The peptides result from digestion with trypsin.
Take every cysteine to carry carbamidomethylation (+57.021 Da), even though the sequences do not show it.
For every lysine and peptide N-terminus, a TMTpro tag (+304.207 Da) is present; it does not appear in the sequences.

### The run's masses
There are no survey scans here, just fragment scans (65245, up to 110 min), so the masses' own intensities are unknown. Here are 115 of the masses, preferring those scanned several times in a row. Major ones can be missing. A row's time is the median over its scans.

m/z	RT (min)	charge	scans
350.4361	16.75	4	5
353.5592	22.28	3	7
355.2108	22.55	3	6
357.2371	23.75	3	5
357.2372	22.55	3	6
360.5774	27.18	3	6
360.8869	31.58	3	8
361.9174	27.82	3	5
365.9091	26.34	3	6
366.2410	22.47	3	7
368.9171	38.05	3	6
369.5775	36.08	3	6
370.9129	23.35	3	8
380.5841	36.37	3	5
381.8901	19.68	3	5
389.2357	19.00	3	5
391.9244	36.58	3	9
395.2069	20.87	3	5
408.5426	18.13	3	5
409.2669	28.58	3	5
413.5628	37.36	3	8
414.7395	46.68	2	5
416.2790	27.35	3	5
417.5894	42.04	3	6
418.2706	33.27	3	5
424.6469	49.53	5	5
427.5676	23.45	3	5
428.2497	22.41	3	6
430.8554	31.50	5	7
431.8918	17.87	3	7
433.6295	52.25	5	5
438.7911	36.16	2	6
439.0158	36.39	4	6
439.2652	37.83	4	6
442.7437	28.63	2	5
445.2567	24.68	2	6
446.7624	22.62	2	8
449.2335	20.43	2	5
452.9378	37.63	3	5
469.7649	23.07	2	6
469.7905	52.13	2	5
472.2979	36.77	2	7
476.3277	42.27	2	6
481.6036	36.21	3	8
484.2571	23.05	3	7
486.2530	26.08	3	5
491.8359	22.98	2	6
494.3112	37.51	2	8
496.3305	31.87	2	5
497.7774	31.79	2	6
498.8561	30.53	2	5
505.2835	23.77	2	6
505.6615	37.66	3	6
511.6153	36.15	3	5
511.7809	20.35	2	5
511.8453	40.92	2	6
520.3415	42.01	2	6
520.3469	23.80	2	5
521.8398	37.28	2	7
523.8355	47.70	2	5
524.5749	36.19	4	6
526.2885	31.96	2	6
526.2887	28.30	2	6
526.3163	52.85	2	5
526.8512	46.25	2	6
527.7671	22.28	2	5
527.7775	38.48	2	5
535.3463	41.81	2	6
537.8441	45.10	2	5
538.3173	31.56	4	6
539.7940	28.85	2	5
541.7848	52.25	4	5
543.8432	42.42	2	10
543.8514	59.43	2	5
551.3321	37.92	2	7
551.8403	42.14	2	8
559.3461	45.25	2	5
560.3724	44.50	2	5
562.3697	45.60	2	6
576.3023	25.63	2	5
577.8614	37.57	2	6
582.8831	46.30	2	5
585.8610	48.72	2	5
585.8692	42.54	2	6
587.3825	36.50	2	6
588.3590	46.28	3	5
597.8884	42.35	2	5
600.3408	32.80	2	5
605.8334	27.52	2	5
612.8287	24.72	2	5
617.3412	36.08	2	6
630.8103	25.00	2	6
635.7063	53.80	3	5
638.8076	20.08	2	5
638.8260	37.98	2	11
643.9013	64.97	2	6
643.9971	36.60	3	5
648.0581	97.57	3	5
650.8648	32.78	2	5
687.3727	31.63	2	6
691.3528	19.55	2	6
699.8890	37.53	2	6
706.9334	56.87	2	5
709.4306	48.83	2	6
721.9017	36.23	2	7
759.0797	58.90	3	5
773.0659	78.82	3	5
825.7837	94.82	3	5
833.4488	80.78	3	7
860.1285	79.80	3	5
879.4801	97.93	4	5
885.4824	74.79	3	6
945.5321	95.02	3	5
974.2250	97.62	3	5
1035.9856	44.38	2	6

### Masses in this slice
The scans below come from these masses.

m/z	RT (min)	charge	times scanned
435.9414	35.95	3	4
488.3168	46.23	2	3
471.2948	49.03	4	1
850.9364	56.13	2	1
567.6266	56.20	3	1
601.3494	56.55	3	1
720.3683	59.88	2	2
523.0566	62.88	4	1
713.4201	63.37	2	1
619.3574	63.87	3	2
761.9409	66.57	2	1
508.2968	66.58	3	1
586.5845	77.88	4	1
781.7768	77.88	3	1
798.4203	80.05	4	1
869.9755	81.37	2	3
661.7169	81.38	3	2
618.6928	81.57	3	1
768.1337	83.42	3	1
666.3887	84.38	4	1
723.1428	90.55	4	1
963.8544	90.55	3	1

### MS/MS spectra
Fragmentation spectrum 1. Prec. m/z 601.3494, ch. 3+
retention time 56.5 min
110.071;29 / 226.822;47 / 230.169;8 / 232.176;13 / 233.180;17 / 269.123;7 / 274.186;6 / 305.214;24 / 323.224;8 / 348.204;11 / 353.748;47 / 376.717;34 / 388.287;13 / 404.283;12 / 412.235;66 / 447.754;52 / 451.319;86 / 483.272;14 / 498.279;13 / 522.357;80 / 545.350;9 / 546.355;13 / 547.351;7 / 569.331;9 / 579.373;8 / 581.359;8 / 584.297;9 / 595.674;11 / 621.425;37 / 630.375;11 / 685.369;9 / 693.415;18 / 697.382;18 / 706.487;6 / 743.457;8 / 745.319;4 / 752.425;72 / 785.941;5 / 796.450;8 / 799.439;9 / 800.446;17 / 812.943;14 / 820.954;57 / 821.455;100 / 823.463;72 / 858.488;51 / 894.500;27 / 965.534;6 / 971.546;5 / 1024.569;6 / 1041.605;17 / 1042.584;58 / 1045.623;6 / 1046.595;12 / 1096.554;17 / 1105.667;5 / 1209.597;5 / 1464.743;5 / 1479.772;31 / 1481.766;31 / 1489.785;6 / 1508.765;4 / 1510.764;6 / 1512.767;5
Interpretation: unknown

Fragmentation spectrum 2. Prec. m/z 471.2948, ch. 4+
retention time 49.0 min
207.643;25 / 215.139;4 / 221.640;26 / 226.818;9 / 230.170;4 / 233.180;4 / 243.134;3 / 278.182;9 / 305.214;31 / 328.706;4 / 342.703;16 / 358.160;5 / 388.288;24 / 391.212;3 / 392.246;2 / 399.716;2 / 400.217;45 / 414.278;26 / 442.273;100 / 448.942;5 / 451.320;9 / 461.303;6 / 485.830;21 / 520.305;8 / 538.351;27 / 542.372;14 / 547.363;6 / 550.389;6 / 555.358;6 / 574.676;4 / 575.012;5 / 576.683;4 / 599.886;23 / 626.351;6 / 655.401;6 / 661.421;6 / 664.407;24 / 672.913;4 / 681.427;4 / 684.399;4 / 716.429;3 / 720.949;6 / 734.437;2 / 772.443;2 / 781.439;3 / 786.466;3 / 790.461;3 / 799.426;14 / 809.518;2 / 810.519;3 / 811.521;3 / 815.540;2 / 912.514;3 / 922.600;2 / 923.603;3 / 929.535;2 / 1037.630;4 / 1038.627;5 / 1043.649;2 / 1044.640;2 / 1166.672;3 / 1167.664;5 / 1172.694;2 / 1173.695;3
Interpretation: HLEDLKKS (secure, 99%)
Annotation: internal-LE-CO 215.139, b1++ 221.640, internal-LE 243.134, b2++ 278.182, tag ion 305.214, b3++ 342.703, internal-LED 358.160, b4-H2O++ 391.212, b4++ 400.217, a1+ 414.278, b1+ 442.273, b6+++ 448.942, y3++ 485.830, y2+ 538.351, y4++ 542.372, b2+ 555.358, y5++ 599.886, y6-H2O++ 655.401, internal-DLK 661.421, y6++ 664.407, b6++ 672.913, b3+ 684.399, y7++ 720.949, internal-EDLK 790.461, b4+ 799.426, b5+ 912.514

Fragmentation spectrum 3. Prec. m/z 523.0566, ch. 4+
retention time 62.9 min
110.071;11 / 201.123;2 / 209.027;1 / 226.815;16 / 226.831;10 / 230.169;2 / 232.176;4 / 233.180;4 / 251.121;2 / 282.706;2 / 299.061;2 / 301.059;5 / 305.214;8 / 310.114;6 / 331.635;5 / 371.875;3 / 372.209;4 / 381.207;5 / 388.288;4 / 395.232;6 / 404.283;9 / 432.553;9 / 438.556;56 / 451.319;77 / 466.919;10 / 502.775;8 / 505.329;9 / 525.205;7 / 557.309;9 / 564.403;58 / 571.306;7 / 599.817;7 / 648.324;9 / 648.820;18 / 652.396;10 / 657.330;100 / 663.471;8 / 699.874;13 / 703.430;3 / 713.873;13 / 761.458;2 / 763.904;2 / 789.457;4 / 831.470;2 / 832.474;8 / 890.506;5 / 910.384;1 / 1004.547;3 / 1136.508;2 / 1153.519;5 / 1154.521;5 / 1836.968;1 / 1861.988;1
Interpretation: VTFHTNHGDIVIK (secure, 99%)
Annotation: H immonium 110.071, y2++ 282.706, tag ion 305.214, internal-HGD 310.114, b7+++ 381.207, b4++ 395.232, b1+ 404.283, b9+++ 438.556, y1+ 451.319, b6++ 502.775, b2+ 505.329, y2+ 564.403, b7++ 571.306, b8++ 599.817, b9-H2O++ 648.324, b9-NH3++ 648.820, b3+ 652.396, b9++ 657.330, y3+ 663.471, b10++ 713.873, a4+ 761.458, b4+ 789.457, b5+ 890.506, b6+ 1004.547

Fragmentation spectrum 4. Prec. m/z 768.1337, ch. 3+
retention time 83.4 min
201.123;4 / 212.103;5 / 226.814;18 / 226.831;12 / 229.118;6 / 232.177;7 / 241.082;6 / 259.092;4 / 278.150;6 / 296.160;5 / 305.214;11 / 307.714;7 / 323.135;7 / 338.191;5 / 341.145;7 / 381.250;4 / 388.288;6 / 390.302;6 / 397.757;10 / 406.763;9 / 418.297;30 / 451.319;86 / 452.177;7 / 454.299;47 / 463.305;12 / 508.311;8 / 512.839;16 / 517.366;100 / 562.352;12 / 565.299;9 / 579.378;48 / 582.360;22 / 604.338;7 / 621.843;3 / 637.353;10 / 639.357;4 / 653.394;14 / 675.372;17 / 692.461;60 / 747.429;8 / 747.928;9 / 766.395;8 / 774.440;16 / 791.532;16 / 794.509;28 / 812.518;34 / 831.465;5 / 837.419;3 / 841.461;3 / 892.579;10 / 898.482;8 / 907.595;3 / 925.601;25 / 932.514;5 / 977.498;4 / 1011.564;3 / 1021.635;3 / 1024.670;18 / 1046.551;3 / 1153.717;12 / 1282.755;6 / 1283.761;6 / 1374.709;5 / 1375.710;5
Interpretation: IVPPTLVEEQTVLQK (secure, 99%)
Annotation: internal-TV 201.123, internal-VE 229.118, internal-EE-H2O 241.082, internal-EE 259.092, internal-PPT-H2O 278.150, internal-PPT 296.160, tag ion 305.214, a1+ 390.302, b1+ 418.297, y1+ 451.319, internal-PPTLV 508.311, b2+ 517.366, y2-NH3+ 562.352, y2+ 579.378, internal-PPTLVE 637.353, y3+ 692.461, y4+ 791.532, b5-H2O+ 794.509, b5+ 812.518, y5+ 892.579, b6-H2O+ 907.595, b6+ 925.601, b7+ 1024.670, b8+ 1153.717, b9+ 1282.755, b9+ 13C 1283.761

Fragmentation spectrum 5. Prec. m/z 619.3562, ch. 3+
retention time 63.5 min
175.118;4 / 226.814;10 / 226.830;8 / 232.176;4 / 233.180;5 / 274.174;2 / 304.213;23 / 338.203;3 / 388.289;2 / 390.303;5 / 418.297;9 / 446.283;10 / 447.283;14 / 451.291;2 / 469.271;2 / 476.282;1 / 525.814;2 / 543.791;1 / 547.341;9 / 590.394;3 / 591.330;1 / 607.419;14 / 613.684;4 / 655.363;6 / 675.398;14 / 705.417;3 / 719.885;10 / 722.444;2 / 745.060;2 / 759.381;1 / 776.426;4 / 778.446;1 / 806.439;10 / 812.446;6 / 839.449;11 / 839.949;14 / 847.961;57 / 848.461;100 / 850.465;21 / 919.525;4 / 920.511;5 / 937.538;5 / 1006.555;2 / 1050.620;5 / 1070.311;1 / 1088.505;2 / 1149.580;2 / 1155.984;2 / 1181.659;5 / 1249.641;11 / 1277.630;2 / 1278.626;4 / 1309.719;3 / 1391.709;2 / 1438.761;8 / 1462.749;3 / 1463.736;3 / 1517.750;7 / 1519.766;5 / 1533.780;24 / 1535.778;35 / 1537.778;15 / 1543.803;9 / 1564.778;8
Interpretation: IEQMLSQDKR (secure, 99%)
Annotation: y1+ 175.118, y2++ 304.213, a1+ 390.303, b1+ 418.297, y5++ 469.271, y6++ 525.814, b2+ 547.341, y2-NH3+ 590.394, y7++ 591.330, y2+ 607.419, parent-NH3+++ 613.684, y8++ 655.363, b3+ 675.398, y3-NH3+ 705.417, y9++ 719.885, y3+ 722.444, a4+ 778.446, b4+ 806.439, b5+ 919.525, y5-NH3+ 920.511, y5+ 937.538, b6+ 1006.555, y6+ 1050.620, y7+ 1181.659, b8+ 1249.641, y8+ 1309.719, y9+ 1438.761

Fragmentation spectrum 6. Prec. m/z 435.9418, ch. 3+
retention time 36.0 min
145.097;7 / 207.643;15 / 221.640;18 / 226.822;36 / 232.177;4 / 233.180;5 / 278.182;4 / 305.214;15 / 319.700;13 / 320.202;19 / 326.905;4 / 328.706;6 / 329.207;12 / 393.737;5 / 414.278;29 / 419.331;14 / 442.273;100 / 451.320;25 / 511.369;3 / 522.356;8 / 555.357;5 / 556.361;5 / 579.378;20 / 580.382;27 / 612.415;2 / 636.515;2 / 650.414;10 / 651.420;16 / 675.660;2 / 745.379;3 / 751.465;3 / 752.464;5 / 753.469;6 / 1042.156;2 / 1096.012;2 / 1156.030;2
Interpretation: HITAGAK (secure, 99%)
Annotation: b1++ 221.640, b2++ 278.182, tag ion 305.214, b3-H2O++ 319.700, b3++ 328.706, a1+ 414.278, b1+ 442.273, y1+ 451.320, y2+ 522.356, b2+ 555.357, y3+ 579.378, y4+ 650.414, y5+ 751.465

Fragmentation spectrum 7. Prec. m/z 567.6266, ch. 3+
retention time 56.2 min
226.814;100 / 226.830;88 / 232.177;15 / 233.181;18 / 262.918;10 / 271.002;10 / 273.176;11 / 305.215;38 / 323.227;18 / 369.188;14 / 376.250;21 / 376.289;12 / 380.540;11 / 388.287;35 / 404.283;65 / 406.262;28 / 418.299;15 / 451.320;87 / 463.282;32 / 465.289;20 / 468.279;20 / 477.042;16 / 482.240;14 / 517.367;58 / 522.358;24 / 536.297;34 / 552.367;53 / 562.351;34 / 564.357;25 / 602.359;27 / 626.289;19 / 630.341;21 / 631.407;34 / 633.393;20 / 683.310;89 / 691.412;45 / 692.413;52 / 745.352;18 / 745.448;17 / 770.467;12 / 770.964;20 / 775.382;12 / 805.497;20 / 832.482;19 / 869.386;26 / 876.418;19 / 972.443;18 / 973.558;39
Interpretation: VINNSWGGSGYSR (secure, 99%)
Annotation: tag ion 305.215, a1+ 376.289, b1+ 404.283, y4+ 482.240, b2+ 517.367, y6+ 626.289, b3+ 631.407, y7+ 683.310, b4+ 745.448, b5+ 832.482, y8+ 869.386

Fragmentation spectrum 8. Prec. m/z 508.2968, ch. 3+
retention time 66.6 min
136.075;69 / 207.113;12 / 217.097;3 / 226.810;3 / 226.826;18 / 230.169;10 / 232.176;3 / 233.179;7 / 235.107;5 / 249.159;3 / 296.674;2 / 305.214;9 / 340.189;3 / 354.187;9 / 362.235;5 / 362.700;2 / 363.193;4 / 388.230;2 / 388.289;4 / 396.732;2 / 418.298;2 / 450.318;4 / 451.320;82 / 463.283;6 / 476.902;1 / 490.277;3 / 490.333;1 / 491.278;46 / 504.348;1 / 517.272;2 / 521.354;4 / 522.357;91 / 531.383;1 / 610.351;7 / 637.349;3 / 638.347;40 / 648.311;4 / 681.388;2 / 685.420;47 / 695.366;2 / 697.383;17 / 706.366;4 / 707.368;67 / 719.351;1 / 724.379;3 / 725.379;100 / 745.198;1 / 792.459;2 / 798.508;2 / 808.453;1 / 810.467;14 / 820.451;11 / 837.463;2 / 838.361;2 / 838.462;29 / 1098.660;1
Interpretation: GEFSIYAK (secure, 99%)
Annotation: Y immonium 136.075, internal-FS-CO 207.113, internal-FS-H2O 217.097, internal-FS 235.107, tag ion 305.214, b1+ 362.235, y1+ 451.320, a2+ 463.283, b2+ 491.278, y2-H2O+ 504.348, y2+ 522.357, a3+ 610.351, b3+ 638.347, y3+ 685.420, a4+ 697.383, b4-H2O+ 707.368, b4+ 725.379, y4+ 798.508, a5+ 810.467, b5-H2O+ 820.451, b5+ 838.462
Probable co-eluting peptide: LLSTSAMEAAAR/3 at m/z 508.95, with y4+ 388.230, y5+ 517.272, b2+ 531.383, y6+ 648.311, y7+ 719.351

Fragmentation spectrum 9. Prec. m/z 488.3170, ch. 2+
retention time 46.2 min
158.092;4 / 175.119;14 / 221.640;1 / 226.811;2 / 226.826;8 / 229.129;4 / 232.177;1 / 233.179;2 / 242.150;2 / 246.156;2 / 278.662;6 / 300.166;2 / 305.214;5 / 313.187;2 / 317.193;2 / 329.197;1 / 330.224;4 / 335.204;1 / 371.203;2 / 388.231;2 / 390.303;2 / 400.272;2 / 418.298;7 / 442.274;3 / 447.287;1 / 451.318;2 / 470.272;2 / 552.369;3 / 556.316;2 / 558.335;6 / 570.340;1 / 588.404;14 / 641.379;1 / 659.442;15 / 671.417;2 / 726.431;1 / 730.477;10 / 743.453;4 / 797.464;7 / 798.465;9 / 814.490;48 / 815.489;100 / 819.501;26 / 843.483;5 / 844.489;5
Interpretation: LAVAAAR (secure, 99%)
Annotation: y1-NH3+ 158.092, y1+ 175.119, y2-NH3+ 229.129, internal-AVA 242.150, y2+ 246.156, y3-NH3+ 300.166, tag ion 305.214, internal-AVAA 313.187, y3+ 317.193, y4-NH3+ 371.203, y4+ 388.231, a1+ 390.303, b1+ 418.298, y5-NH3+ 470.272, y6+ 558.335, b3+ 588.404, b4+ 659.442, b5+ 730.477

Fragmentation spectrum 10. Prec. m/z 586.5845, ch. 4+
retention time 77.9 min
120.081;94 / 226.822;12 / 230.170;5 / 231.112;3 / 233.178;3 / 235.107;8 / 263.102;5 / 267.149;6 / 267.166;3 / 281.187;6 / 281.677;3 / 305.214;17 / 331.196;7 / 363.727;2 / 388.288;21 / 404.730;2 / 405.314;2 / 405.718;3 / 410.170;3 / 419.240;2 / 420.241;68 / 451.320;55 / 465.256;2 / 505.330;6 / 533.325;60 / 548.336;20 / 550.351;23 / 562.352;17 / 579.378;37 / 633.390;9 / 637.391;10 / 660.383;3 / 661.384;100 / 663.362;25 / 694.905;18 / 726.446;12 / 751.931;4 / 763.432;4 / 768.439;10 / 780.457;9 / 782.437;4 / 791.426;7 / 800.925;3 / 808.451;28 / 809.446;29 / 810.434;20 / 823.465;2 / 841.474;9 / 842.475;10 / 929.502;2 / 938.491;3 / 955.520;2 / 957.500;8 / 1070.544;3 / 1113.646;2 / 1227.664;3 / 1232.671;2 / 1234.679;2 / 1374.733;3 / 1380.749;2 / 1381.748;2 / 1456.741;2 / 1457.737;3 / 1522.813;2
Interpretation: DIQFFDKDFQK (secure, 99%)
Annotation: F immonium 120.081, internal-FD-CO 235.107, internal-FD 263.102, y2-NH3++ 281.677, tag ion 305.214, y3++ 363.727, internal-FFD 410.170, b1+ 420.241, y1+ 451.320, a2+ 505.330, b2+ 533.325, internal-DK 548.336, y2-NH3+ 562.352, y2+ 579.378, a3+ 633.390, y5++ 637.391, b3+ 661.384, internal-DKD 663.362, y6++ 694.905, y3+ 726.446, b7++ 751.931, y7++ 768.439, a4+ 780.457, b4-NH3+ 791.426, b8-NH3++ 800.925, b4+ 808.451, b8++ 809.446, internal-FDKD 810.434, y4-H2O+ 823.465, y4+ 841.474, internal-FFDK 842.475, b5-NH3+ 938.491, b5+ 955.520, b6+ 1070.544

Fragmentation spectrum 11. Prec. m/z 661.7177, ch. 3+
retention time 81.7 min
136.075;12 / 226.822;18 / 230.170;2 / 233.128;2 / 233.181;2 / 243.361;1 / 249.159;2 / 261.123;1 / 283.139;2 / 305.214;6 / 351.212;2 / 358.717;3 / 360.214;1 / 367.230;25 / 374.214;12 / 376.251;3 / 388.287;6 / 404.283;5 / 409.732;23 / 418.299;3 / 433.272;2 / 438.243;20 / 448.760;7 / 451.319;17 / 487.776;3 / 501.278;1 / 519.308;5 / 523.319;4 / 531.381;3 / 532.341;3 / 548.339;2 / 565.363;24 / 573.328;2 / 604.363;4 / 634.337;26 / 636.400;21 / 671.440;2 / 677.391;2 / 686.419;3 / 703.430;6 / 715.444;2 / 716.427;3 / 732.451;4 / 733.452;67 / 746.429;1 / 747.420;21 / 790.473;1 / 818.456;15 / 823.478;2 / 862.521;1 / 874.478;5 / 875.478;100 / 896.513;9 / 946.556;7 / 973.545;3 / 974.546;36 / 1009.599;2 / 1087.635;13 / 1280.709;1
Interpretation: VDDLAGVLYPANK (secure, 99%)
Annotation: Y immonium 136.075, internal-YP-CO 233.128, internal-YP 261.123, internal-PAN 283.139, tag ion 305.214, y4-NH3++ 358.717, y4++ 367.230, b1+ 404.283, y5++ 448.760, y1+ 451.319, b2+ 519.308, y2-NH3+ 548.339, y2+ 565.363, b3+ 634.337, y3+ 636.400, y4-H2O+ 715.444, y4-NH3+ 716.427, y4+ 733.452, b4+ 747.420, b5+ 818.456, b6+ 875.478, y5+ 896.513, a7+ 946.556, b7+ 974.546, y6+ 1009.599, b8+ 1087.635
Probable co-eluting peptide: ELGVPFNVHLEVVAR/3 at m/z 661.72, with b3+ 604.363, y6+ 686.419, b4+ 703.430, y7+ 823.478, y11+ 1280.709

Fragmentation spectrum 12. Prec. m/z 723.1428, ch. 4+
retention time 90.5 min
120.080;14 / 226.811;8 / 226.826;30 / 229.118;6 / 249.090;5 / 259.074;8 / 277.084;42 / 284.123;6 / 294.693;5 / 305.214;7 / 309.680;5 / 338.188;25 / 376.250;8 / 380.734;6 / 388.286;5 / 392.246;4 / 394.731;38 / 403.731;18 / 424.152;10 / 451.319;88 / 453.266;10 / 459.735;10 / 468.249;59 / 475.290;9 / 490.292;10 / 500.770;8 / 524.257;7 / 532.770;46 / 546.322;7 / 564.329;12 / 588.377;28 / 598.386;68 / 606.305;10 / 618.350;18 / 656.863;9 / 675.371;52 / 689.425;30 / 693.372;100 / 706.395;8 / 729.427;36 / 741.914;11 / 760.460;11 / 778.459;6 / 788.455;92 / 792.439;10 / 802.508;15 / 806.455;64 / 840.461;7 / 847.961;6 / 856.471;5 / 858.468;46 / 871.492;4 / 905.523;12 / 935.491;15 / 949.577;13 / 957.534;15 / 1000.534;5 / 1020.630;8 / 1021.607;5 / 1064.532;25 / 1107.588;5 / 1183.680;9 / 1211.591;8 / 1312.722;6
Interpretation: SATQ(+0.98)LVDSAQTAVEYAFLTHK (secure, 99%)
Annotation: F immonium 120.080, internal-VE 229.118, y2++ 294.693, tag ion 305.214, b1+ 392.246, y1+ 451.319, y5++ 475.290, b3-H2O+ 546.322, b3+ 564.329, y2+ 588.377, y8++ 656.863, y3+ 689.425, b4+ 693.372, y9++ 706.395, y10++ 741.914, a5+ 778.459, y11++ 792.439, y4+ 802.508, b5+ 806.455, y12-NH3++ 847.961, y12++ 856.471, b6+ 905.523, y5+ 949.577, b8+ 1107.588, y7+ 1183.680, y8+ 1312.722

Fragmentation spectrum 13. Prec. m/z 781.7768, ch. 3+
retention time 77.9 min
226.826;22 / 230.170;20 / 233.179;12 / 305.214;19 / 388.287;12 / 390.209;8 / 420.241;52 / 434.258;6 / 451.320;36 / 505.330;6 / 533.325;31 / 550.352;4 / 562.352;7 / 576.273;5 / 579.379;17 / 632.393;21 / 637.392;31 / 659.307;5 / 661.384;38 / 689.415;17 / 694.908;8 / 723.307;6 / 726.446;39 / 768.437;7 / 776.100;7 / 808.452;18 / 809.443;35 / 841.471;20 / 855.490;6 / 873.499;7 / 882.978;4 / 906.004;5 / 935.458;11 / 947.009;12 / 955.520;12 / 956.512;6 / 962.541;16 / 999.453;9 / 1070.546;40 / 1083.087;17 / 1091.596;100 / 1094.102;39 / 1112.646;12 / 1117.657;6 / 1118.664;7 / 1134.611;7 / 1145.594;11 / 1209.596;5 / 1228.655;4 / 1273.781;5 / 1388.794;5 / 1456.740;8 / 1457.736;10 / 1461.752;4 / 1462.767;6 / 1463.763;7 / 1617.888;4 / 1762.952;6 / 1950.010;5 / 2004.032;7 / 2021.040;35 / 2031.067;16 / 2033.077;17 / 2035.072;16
Same neutral mass as scan 10, at another charge and at about the same time. Recurring here: that scan's b8++, y1+, y2+, y3+, y4+, y5++, y6++ and y7++.
Interpretation: DIQFFDKDFQK (secure, 99%)
Annotation: tag ion 305.214, b1+ 420.241, y1+ 451.320, a2+ 505.330, b2+ 533.325, y2-NH3+ 562.352, y2+ 579.379, y5++ 637.392, b3+ 661.384, y6++ 694.908, y3+ 726.446, y7++ 768.437, parent-NH3+++ 776.100, b4+ 808.452, b8++ 809.443, y4+ 841.471, b9++ 882.978, y9++ 906.004, b10++ 947.009, b5+ 955.520, y10++ 962.541, b6+ 1070.546, y5+ 1273.781, y6+ 1388.794, b8+ 1617.888

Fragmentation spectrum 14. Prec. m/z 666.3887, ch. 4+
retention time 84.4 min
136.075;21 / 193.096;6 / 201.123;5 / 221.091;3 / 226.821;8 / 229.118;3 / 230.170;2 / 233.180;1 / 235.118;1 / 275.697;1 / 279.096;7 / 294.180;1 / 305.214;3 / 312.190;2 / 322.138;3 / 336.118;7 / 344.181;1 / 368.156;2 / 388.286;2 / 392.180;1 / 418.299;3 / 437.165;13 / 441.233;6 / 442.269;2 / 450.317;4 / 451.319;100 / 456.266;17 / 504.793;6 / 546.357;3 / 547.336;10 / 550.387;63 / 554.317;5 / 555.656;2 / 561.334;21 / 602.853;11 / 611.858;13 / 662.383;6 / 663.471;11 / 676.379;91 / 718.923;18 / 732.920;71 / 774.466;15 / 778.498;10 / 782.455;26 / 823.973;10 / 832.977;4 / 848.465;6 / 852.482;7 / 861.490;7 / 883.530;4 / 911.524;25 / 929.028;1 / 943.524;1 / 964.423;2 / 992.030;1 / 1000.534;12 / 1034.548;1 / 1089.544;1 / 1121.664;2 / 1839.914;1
Interpretation: LQVEHPITEIVTGYDLVK (secure, 99%)
Annotation: Y immonium 136.075, internal-GY-CO 193.096, internal-VT 201.123, internal-GY 221.091, internal-VE 229.118, internal-HP 235.118, y2++ 275.697, internal-YD 279.096, internal-PIT-H2O 294.180, tag ion 305.214, internal-PIT 312.190, internal-TGY 322.138, internal-GYD 336.118, internal-ITE 344.181, internal-YDL 392.180, b1+ 418.299, internal-TGYD 437.165, internal-PITE 441.233, y1+ 451.319, b5++ 456.266, b6++ 504.793, b2+ 546.357, y2+ 550.387, internal-PITEI 554.317, b7++ 561.334, b8-H2O++ 602.853, b8++ 611.858, y3+ 663.471, b9++ 676.379, b10++ 732.920, b4+ 774.466, y4+ 778.498, b11++ 782.455, b12-H2O++ 823.973, b12++ 832.977, b13-H2O++ 852.482, b13++ 861.490, a5+ 883.530, b5+ 911.524, b15-NH3++ 992.030, b15++ 1000.534, b7+ 1121.664

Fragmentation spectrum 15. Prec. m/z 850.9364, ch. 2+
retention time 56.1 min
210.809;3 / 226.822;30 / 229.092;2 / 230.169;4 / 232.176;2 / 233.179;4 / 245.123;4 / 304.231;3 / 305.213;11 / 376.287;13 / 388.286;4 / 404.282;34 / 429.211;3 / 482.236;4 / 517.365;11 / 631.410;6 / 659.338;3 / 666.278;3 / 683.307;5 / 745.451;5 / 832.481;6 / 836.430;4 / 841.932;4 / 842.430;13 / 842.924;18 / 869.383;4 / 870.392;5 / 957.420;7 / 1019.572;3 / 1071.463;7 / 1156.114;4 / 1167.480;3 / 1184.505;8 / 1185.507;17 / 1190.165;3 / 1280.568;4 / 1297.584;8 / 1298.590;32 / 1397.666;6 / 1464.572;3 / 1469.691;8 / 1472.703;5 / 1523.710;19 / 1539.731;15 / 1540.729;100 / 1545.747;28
Same neutral mass as scan 7, in a different charge state and at about the same time. The peaks in common include scan 7's b1+, b2+, b3+, b4+, b5+, y4+, y7+ and y8+.
Interpretation: VINNSWGGSGYSR (secure, 99%)
Annotation: y2-NH3+ 245.123, tag ion 305.213, a1+ 376.287, b1+ 404.282, internal-INNS 429.211, y4+ 482.236, b2+ 517.365, b3+ 631.410, y7-NH3+ 666.278, y7+ 683.307, b4+ 745.451, b5+ 832.481, parent-H2O++ 841.932, parent-NH3++ 842.430, y8+ 869.383, y11-NH3+ 1167.480, y11+ 1184.505, y12-NH3+ 1280.568, y12+ 1297.584

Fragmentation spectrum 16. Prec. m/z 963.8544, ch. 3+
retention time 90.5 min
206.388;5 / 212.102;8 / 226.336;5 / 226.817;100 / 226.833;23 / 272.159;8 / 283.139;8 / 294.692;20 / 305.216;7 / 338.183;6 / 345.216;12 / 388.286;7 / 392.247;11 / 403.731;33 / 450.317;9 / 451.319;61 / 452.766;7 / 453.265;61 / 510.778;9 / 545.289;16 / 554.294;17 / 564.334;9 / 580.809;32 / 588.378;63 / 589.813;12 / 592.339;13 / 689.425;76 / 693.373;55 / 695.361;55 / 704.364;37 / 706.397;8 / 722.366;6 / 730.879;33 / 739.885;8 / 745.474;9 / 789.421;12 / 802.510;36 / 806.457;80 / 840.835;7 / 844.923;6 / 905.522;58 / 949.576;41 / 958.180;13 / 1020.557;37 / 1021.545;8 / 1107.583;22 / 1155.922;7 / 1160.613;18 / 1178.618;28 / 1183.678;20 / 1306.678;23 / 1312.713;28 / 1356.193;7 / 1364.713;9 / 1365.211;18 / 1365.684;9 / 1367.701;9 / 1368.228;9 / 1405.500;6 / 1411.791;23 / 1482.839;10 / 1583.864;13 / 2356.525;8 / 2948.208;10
Same neutral mass as scan 12, at another charge and at about the same time. Recurring here: scan 12's y2+, y2++, y3+, y4+, y5+, y7+, y8+ and y9++.
Interpretation: SATQ(+0.98)LVDSAQTAVEYAFLTHK (secure, 99%)
Annotation: internal-TAV 272.159, y2++ 294.692, tag ion 305.216, y3++ 345.216, b1+ 392.247, y1+ 451.319, b3+ 564.334, y2+ 588.378, y7++ 592.339, y3+ 689.425, b4+ 693.373, y9++ 706.397, y4+ 802.510, b5+ 806.457, b6+ 905.522, y5+ 949.576, parent-NH3+++ 958.180, b7+ 1020.557, b8+ 1107.583, b9-H2O+ 1160.613, b9+ 1178.618, y7+ 1183.678, b10+ 1306.678, y8+ 1312.713, y9+ 1411.791, y11+ 1583.864

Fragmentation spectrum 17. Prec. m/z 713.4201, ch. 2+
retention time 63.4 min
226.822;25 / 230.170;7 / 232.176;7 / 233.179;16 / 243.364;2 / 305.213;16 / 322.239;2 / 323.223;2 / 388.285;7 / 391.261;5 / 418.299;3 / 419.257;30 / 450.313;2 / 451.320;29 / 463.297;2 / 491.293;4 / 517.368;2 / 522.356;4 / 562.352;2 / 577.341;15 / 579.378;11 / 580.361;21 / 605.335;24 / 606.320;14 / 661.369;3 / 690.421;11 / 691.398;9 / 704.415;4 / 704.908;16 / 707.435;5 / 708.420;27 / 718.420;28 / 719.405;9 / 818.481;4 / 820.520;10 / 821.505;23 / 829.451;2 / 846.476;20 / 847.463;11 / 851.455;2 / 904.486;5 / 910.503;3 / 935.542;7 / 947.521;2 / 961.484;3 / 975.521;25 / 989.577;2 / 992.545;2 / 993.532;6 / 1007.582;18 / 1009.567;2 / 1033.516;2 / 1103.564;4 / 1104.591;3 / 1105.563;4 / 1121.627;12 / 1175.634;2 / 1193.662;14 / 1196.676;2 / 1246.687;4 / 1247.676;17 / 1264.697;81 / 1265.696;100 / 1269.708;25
Interpretation: WDLQGAK (secure, 99%)
Annotation: tag ion 305.213, y1+ 451.320, a1+ 463.297, b1+ 491.293, y2+ 522.356, y3-NH3+ 562.352, y3+ 579.378, b2+ 606.320, parent-H2O++ 704.415, parent-NH3++ 704.908, y4+ 707.435, b3+ 719.405, y5+ 820.520, b4-H2O+ 829.451, b4+ 847.463, b5+ 904.486, y6+ 935.542, a6+ 947.521, b6+ 975.521

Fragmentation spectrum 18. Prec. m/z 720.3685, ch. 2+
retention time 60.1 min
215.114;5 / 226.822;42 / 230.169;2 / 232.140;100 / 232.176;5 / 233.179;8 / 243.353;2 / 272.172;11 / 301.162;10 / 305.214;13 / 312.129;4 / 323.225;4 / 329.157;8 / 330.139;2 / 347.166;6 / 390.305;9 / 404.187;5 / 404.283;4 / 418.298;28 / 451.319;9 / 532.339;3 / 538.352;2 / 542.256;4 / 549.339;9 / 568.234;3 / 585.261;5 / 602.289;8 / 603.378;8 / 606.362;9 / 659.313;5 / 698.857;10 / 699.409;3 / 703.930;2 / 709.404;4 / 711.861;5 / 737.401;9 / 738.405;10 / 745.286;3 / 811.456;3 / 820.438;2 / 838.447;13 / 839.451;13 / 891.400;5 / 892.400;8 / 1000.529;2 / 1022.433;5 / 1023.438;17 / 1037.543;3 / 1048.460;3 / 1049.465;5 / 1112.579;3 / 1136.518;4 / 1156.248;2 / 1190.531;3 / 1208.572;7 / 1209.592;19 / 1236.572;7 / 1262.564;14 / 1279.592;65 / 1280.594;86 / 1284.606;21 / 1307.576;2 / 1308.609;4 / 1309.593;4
Interpretation: LMGMTPTGN(+0.98)GR (secure, 99%)
Annotation: y2-NH3+ 215.114, y2+ 232.140, tag ion 305.214, y3-H2O+ 329.157, y3-NH3+ 330.139, y3+ 347.166, a1+ 390.305, y4+ 404.187, b1+ 418.298, b2+ 549.339, y6-NH3+ 585.261, y6+ 602.289, b3+ 606.362, a4+ 709.404, parent-NH3++ 711.861, b4+ 737.401, b5-H2O+ 820.438, b5+ 838.447, b5+ 13C 839.451, y9+ 891.400, y10+ 1022.433

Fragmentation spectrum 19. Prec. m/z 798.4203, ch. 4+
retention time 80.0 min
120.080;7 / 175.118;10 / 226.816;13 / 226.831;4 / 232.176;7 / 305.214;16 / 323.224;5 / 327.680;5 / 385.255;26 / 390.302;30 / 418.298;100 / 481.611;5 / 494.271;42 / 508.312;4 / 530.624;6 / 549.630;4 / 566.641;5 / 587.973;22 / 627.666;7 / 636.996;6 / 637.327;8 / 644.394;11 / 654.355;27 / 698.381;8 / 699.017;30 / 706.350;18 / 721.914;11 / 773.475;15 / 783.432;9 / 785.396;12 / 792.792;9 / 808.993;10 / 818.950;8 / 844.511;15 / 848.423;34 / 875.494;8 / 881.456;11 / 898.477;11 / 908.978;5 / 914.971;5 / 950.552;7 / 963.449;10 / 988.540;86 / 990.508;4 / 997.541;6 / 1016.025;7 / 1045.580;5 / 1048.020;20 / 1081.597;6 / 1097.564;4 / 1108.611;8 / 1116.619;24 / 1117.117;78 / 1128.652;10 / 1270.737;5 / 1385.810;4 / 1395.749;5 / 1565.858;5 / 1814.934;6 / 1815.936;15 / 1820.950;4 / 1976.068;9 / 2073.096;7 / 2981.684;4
Interpretation: unidentified
Seems to contain ions of: IPELAGIKDAAPDATFR/3 at m/z 798.46, with y1+ 175.118, y4+ 494.271, b3+ 644.394, y6+ 706.350, y8+ 848.423, y9+ 963.449, y10+ 1395.749, y12+ 1565.858, y16+ 1976.068

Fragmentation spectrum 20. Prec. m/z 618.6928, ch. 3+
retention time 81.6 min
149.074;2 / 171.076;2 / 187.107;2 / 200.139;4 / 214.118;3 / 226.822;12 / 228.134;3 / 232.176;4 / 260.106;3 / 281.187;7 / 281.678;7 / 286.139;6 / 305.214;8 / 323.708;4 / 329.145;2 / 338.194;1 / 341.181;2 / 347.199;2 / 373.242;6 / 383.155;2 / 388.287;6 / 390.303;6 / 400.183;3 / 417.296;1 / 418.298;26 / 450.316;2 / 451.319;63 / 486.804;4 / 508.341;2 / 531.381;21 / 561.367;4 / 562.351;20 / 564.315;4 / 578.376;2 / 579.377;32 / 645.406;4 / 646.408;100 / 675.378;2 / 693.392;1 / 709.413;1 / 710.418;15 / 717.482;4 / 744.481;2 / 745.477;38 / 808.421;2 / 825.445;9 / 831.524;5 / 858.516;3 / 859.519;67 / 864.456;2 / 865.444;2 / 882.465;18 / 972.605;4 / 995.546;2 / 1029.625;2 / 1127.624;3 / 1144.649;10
Interpretation: LIDVNLGDMQK (secure, 99%)
Annotation: internal-NL-CO 200.139, internal-VN 214.118, internal-NL 228.134, internal-MQ 260.106, y2-NH3++ 281.678, internal-LGD 286.139, tag ion 305.214, internal-DVN 329.145, y3-NH3++ 347.199, a1+ 390.303, internal-NLGD 400.183, b1+ 418.298, y1+ 451.319, b2+ 531.381, y2-H2O+ 561.367, y2-NH3+ 562.351, y2+ 579.377, b3+ 646.408, y3-NH3+ 693.392, y3+ 710.418, a4+ 717.482, b4+ 745.477, y4-NH3+ 808.421, y4+ 825.445, a5+ 831.524, b5+ 859.519, y5-H2O+ 864.456, y5-NH3+ 865.444, y5+ 882.465, b6+ 972.605, y6+ 995.546, b7+ 1029.625, b8-NH3+ 1127.624, b8+ 1144.649

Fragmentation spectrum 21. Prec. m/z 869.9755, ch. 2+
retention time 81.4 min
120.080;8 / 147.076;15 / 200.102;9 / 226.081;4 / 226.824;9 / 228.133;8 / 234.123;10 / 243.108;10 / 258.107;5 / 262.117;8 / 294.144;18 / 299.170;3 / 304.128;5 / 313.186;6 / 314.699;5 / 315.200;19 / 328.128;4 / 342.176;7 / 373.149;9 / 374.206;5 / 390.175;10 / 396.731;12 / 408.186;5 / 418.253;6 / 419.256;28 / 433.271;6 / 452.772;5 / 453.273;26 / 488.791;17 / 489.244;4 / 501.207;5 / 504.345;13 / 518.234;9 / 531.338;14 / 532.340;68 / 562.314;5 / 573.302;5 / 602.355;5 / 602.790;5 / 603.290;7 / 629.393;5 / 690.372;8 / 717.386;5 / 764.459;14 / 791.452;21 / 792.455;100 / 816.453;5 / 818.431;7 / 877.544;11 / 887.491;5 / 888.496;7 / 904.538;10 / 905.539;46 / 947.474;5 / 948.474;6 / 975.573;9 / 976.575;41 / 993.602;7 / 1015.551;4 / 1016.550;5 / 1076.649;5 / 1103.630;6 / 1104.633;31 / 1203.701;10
Interpretation: NLPYIAQVQNFQ (secure, 99%)
Annotation: F immonium 120.080, y1+ 147.076, internal-AQ 200.102, internal-QV 228.133, internal-NF-CO 234.123, internal-QN 243.108, internal-NF 262.117, y2+ 294.144, internal-AQV 299.170, internal-IAQ 313.186, internal-VQN 342.176, internal-LPY 374.206, y3-H2O+ 390.175, y3+ 408.186, b1+ 419.256, internal-VQNF 489.244, a2+ 504.345, y4-H2O+ 518.234, b2+ 532.340, internal-PYIAQ 573.302, b3+ 629.393, a4+ 764.459, b4+ 792.455, a5+ 877.544, b5+ 905.539, b6+ 976.575, b7+ 1104.633, b8+ 1203.701

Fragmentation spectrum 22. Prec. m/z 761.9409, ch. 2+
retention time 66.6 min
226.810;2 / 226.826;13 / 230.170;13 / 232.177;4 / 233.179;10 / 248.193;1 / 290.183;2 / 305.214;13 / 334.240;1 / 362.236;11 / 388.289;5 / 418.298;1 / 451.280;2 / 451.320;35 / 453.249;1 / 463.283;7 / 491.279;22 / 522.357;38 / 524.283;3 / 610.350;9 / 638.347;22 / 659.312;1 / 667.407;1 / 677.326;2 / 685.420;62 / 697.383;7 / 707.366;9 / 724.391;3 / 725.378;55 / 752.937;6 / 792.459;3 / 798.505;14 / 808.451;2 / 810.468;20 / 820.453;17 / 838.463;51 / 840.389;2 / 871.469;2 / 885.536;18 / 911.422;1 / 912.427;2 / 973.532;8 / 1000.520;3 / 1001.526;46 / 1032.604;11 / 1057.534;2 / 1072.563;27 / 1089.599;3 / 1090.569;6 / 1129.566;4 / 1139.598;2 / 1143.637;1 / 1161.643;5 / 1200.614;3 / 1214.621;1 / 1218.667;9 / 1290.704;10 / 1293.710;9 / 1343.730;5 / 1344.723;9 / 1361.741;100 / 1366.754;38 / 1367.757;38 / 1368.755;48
The same neutral mass as scan 8, at another charge and at about the same time. The peaks in common include scan 8's b2+, b3+, b4+, b5+, y1+, y2+, y3+ and y4+.
Interpretation: GEFSIYAK (secure, 99%)
Annotation: tag ion 305.214, a1+ 334.240, b1+ 362.236, y1+ 451.320, a2+ 463.283, b2+ 491.279, y2+ 522.357, a3+ 610.350, b3+ 638.347, y3-H2O+ 667.407, y3+ 685.420, a4+ 697.383, b4-H2O+ 707.366, b4+ 725.378, parent-H2O++ 752.937, y4+ 798.505, a5+ 810.468, b5-H2O+ 820.453, b5+ 838.463, y5+ 885.536, a6+ 973.532, b6+ 1001.526, y6+ 1032.604, b7+ 1072.563, y7-H2O+ 1143.637, y7+ 1161.643

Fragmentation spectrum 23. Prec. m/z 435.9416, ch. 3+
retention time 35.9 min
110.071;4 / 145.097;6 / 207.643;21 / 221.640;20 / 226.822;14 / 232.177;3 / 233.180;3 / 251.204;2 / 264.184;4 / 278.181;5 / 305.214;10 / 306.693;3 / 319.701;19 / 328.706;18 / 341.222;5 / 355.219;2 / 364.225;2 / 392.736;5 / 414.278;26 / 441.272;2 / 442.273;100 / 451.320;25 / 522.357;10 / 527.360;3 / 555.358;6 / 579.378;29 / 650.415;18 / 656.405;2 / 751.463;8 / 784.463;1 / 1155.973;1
Same precursor as scan 6 and at about the same time. The peaks in common include that scan's b2+, b2++, b3++, y1+, y2+, y3+, y4+ and y5+.
Interpretation: HITAGAK (secure, 99%)
Annotation: H immonium 110.071, b1++ 221.640, b2++ 278.181, tag ion 305.214, b3-H2O++ 319.701, b3++ 328.706, b4-H2O++ 355.219, b4++ 364.225, b5++ 392.736, a1+ 414.278, b1+ 442.273, y1+ 451.320, y2+ 522.357, a2+ 527.360, b2+ 555.358, y3+ 579.378, y4+ 650.415, b3+ 656.405, y5+ 751.463, b5+ 784.463

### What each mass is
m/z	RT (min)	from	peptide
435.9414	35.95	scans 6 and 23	HITAGAK
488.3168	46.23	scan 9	LAVAAAR
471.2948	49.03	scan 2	HLEDLKKS
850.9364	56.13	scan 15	VINNSWGGSGYSR
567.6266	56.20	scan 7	VINNSWGGSGYSR
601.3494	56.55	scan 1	unassigned
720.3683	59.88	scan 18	LMGMTPTGN(+0.98)GR
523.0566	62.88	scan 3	VTFHTNHGDIVIK
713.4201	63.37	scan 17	WDLQGAK
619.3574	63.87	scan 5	IEQMLSQDKR
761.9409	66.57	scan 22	GEFSIYAK
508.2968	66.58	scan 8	GEFSIYAK
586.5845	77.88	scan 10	DIQFFDKDFQK
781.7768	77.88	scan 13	DIQFFDKDFQK
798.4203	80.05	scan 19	unassigned
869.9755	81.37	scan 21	NLPYIAQVQNFQ
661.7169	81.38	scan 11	VDDLAGVLYPANK
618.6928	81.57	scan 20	LIDVNLGDMQK
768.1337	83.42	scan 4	IVPPTLVEEQTVLQK
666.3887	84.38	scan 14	LQVEHPITEIVTGYDLVK
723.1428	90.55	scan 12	SATQ(+0.98)LVDSAQTAVEYAFLTHK
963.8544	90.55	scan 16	SATQ(+0.98)LVDSAQTAVEYAFLTHK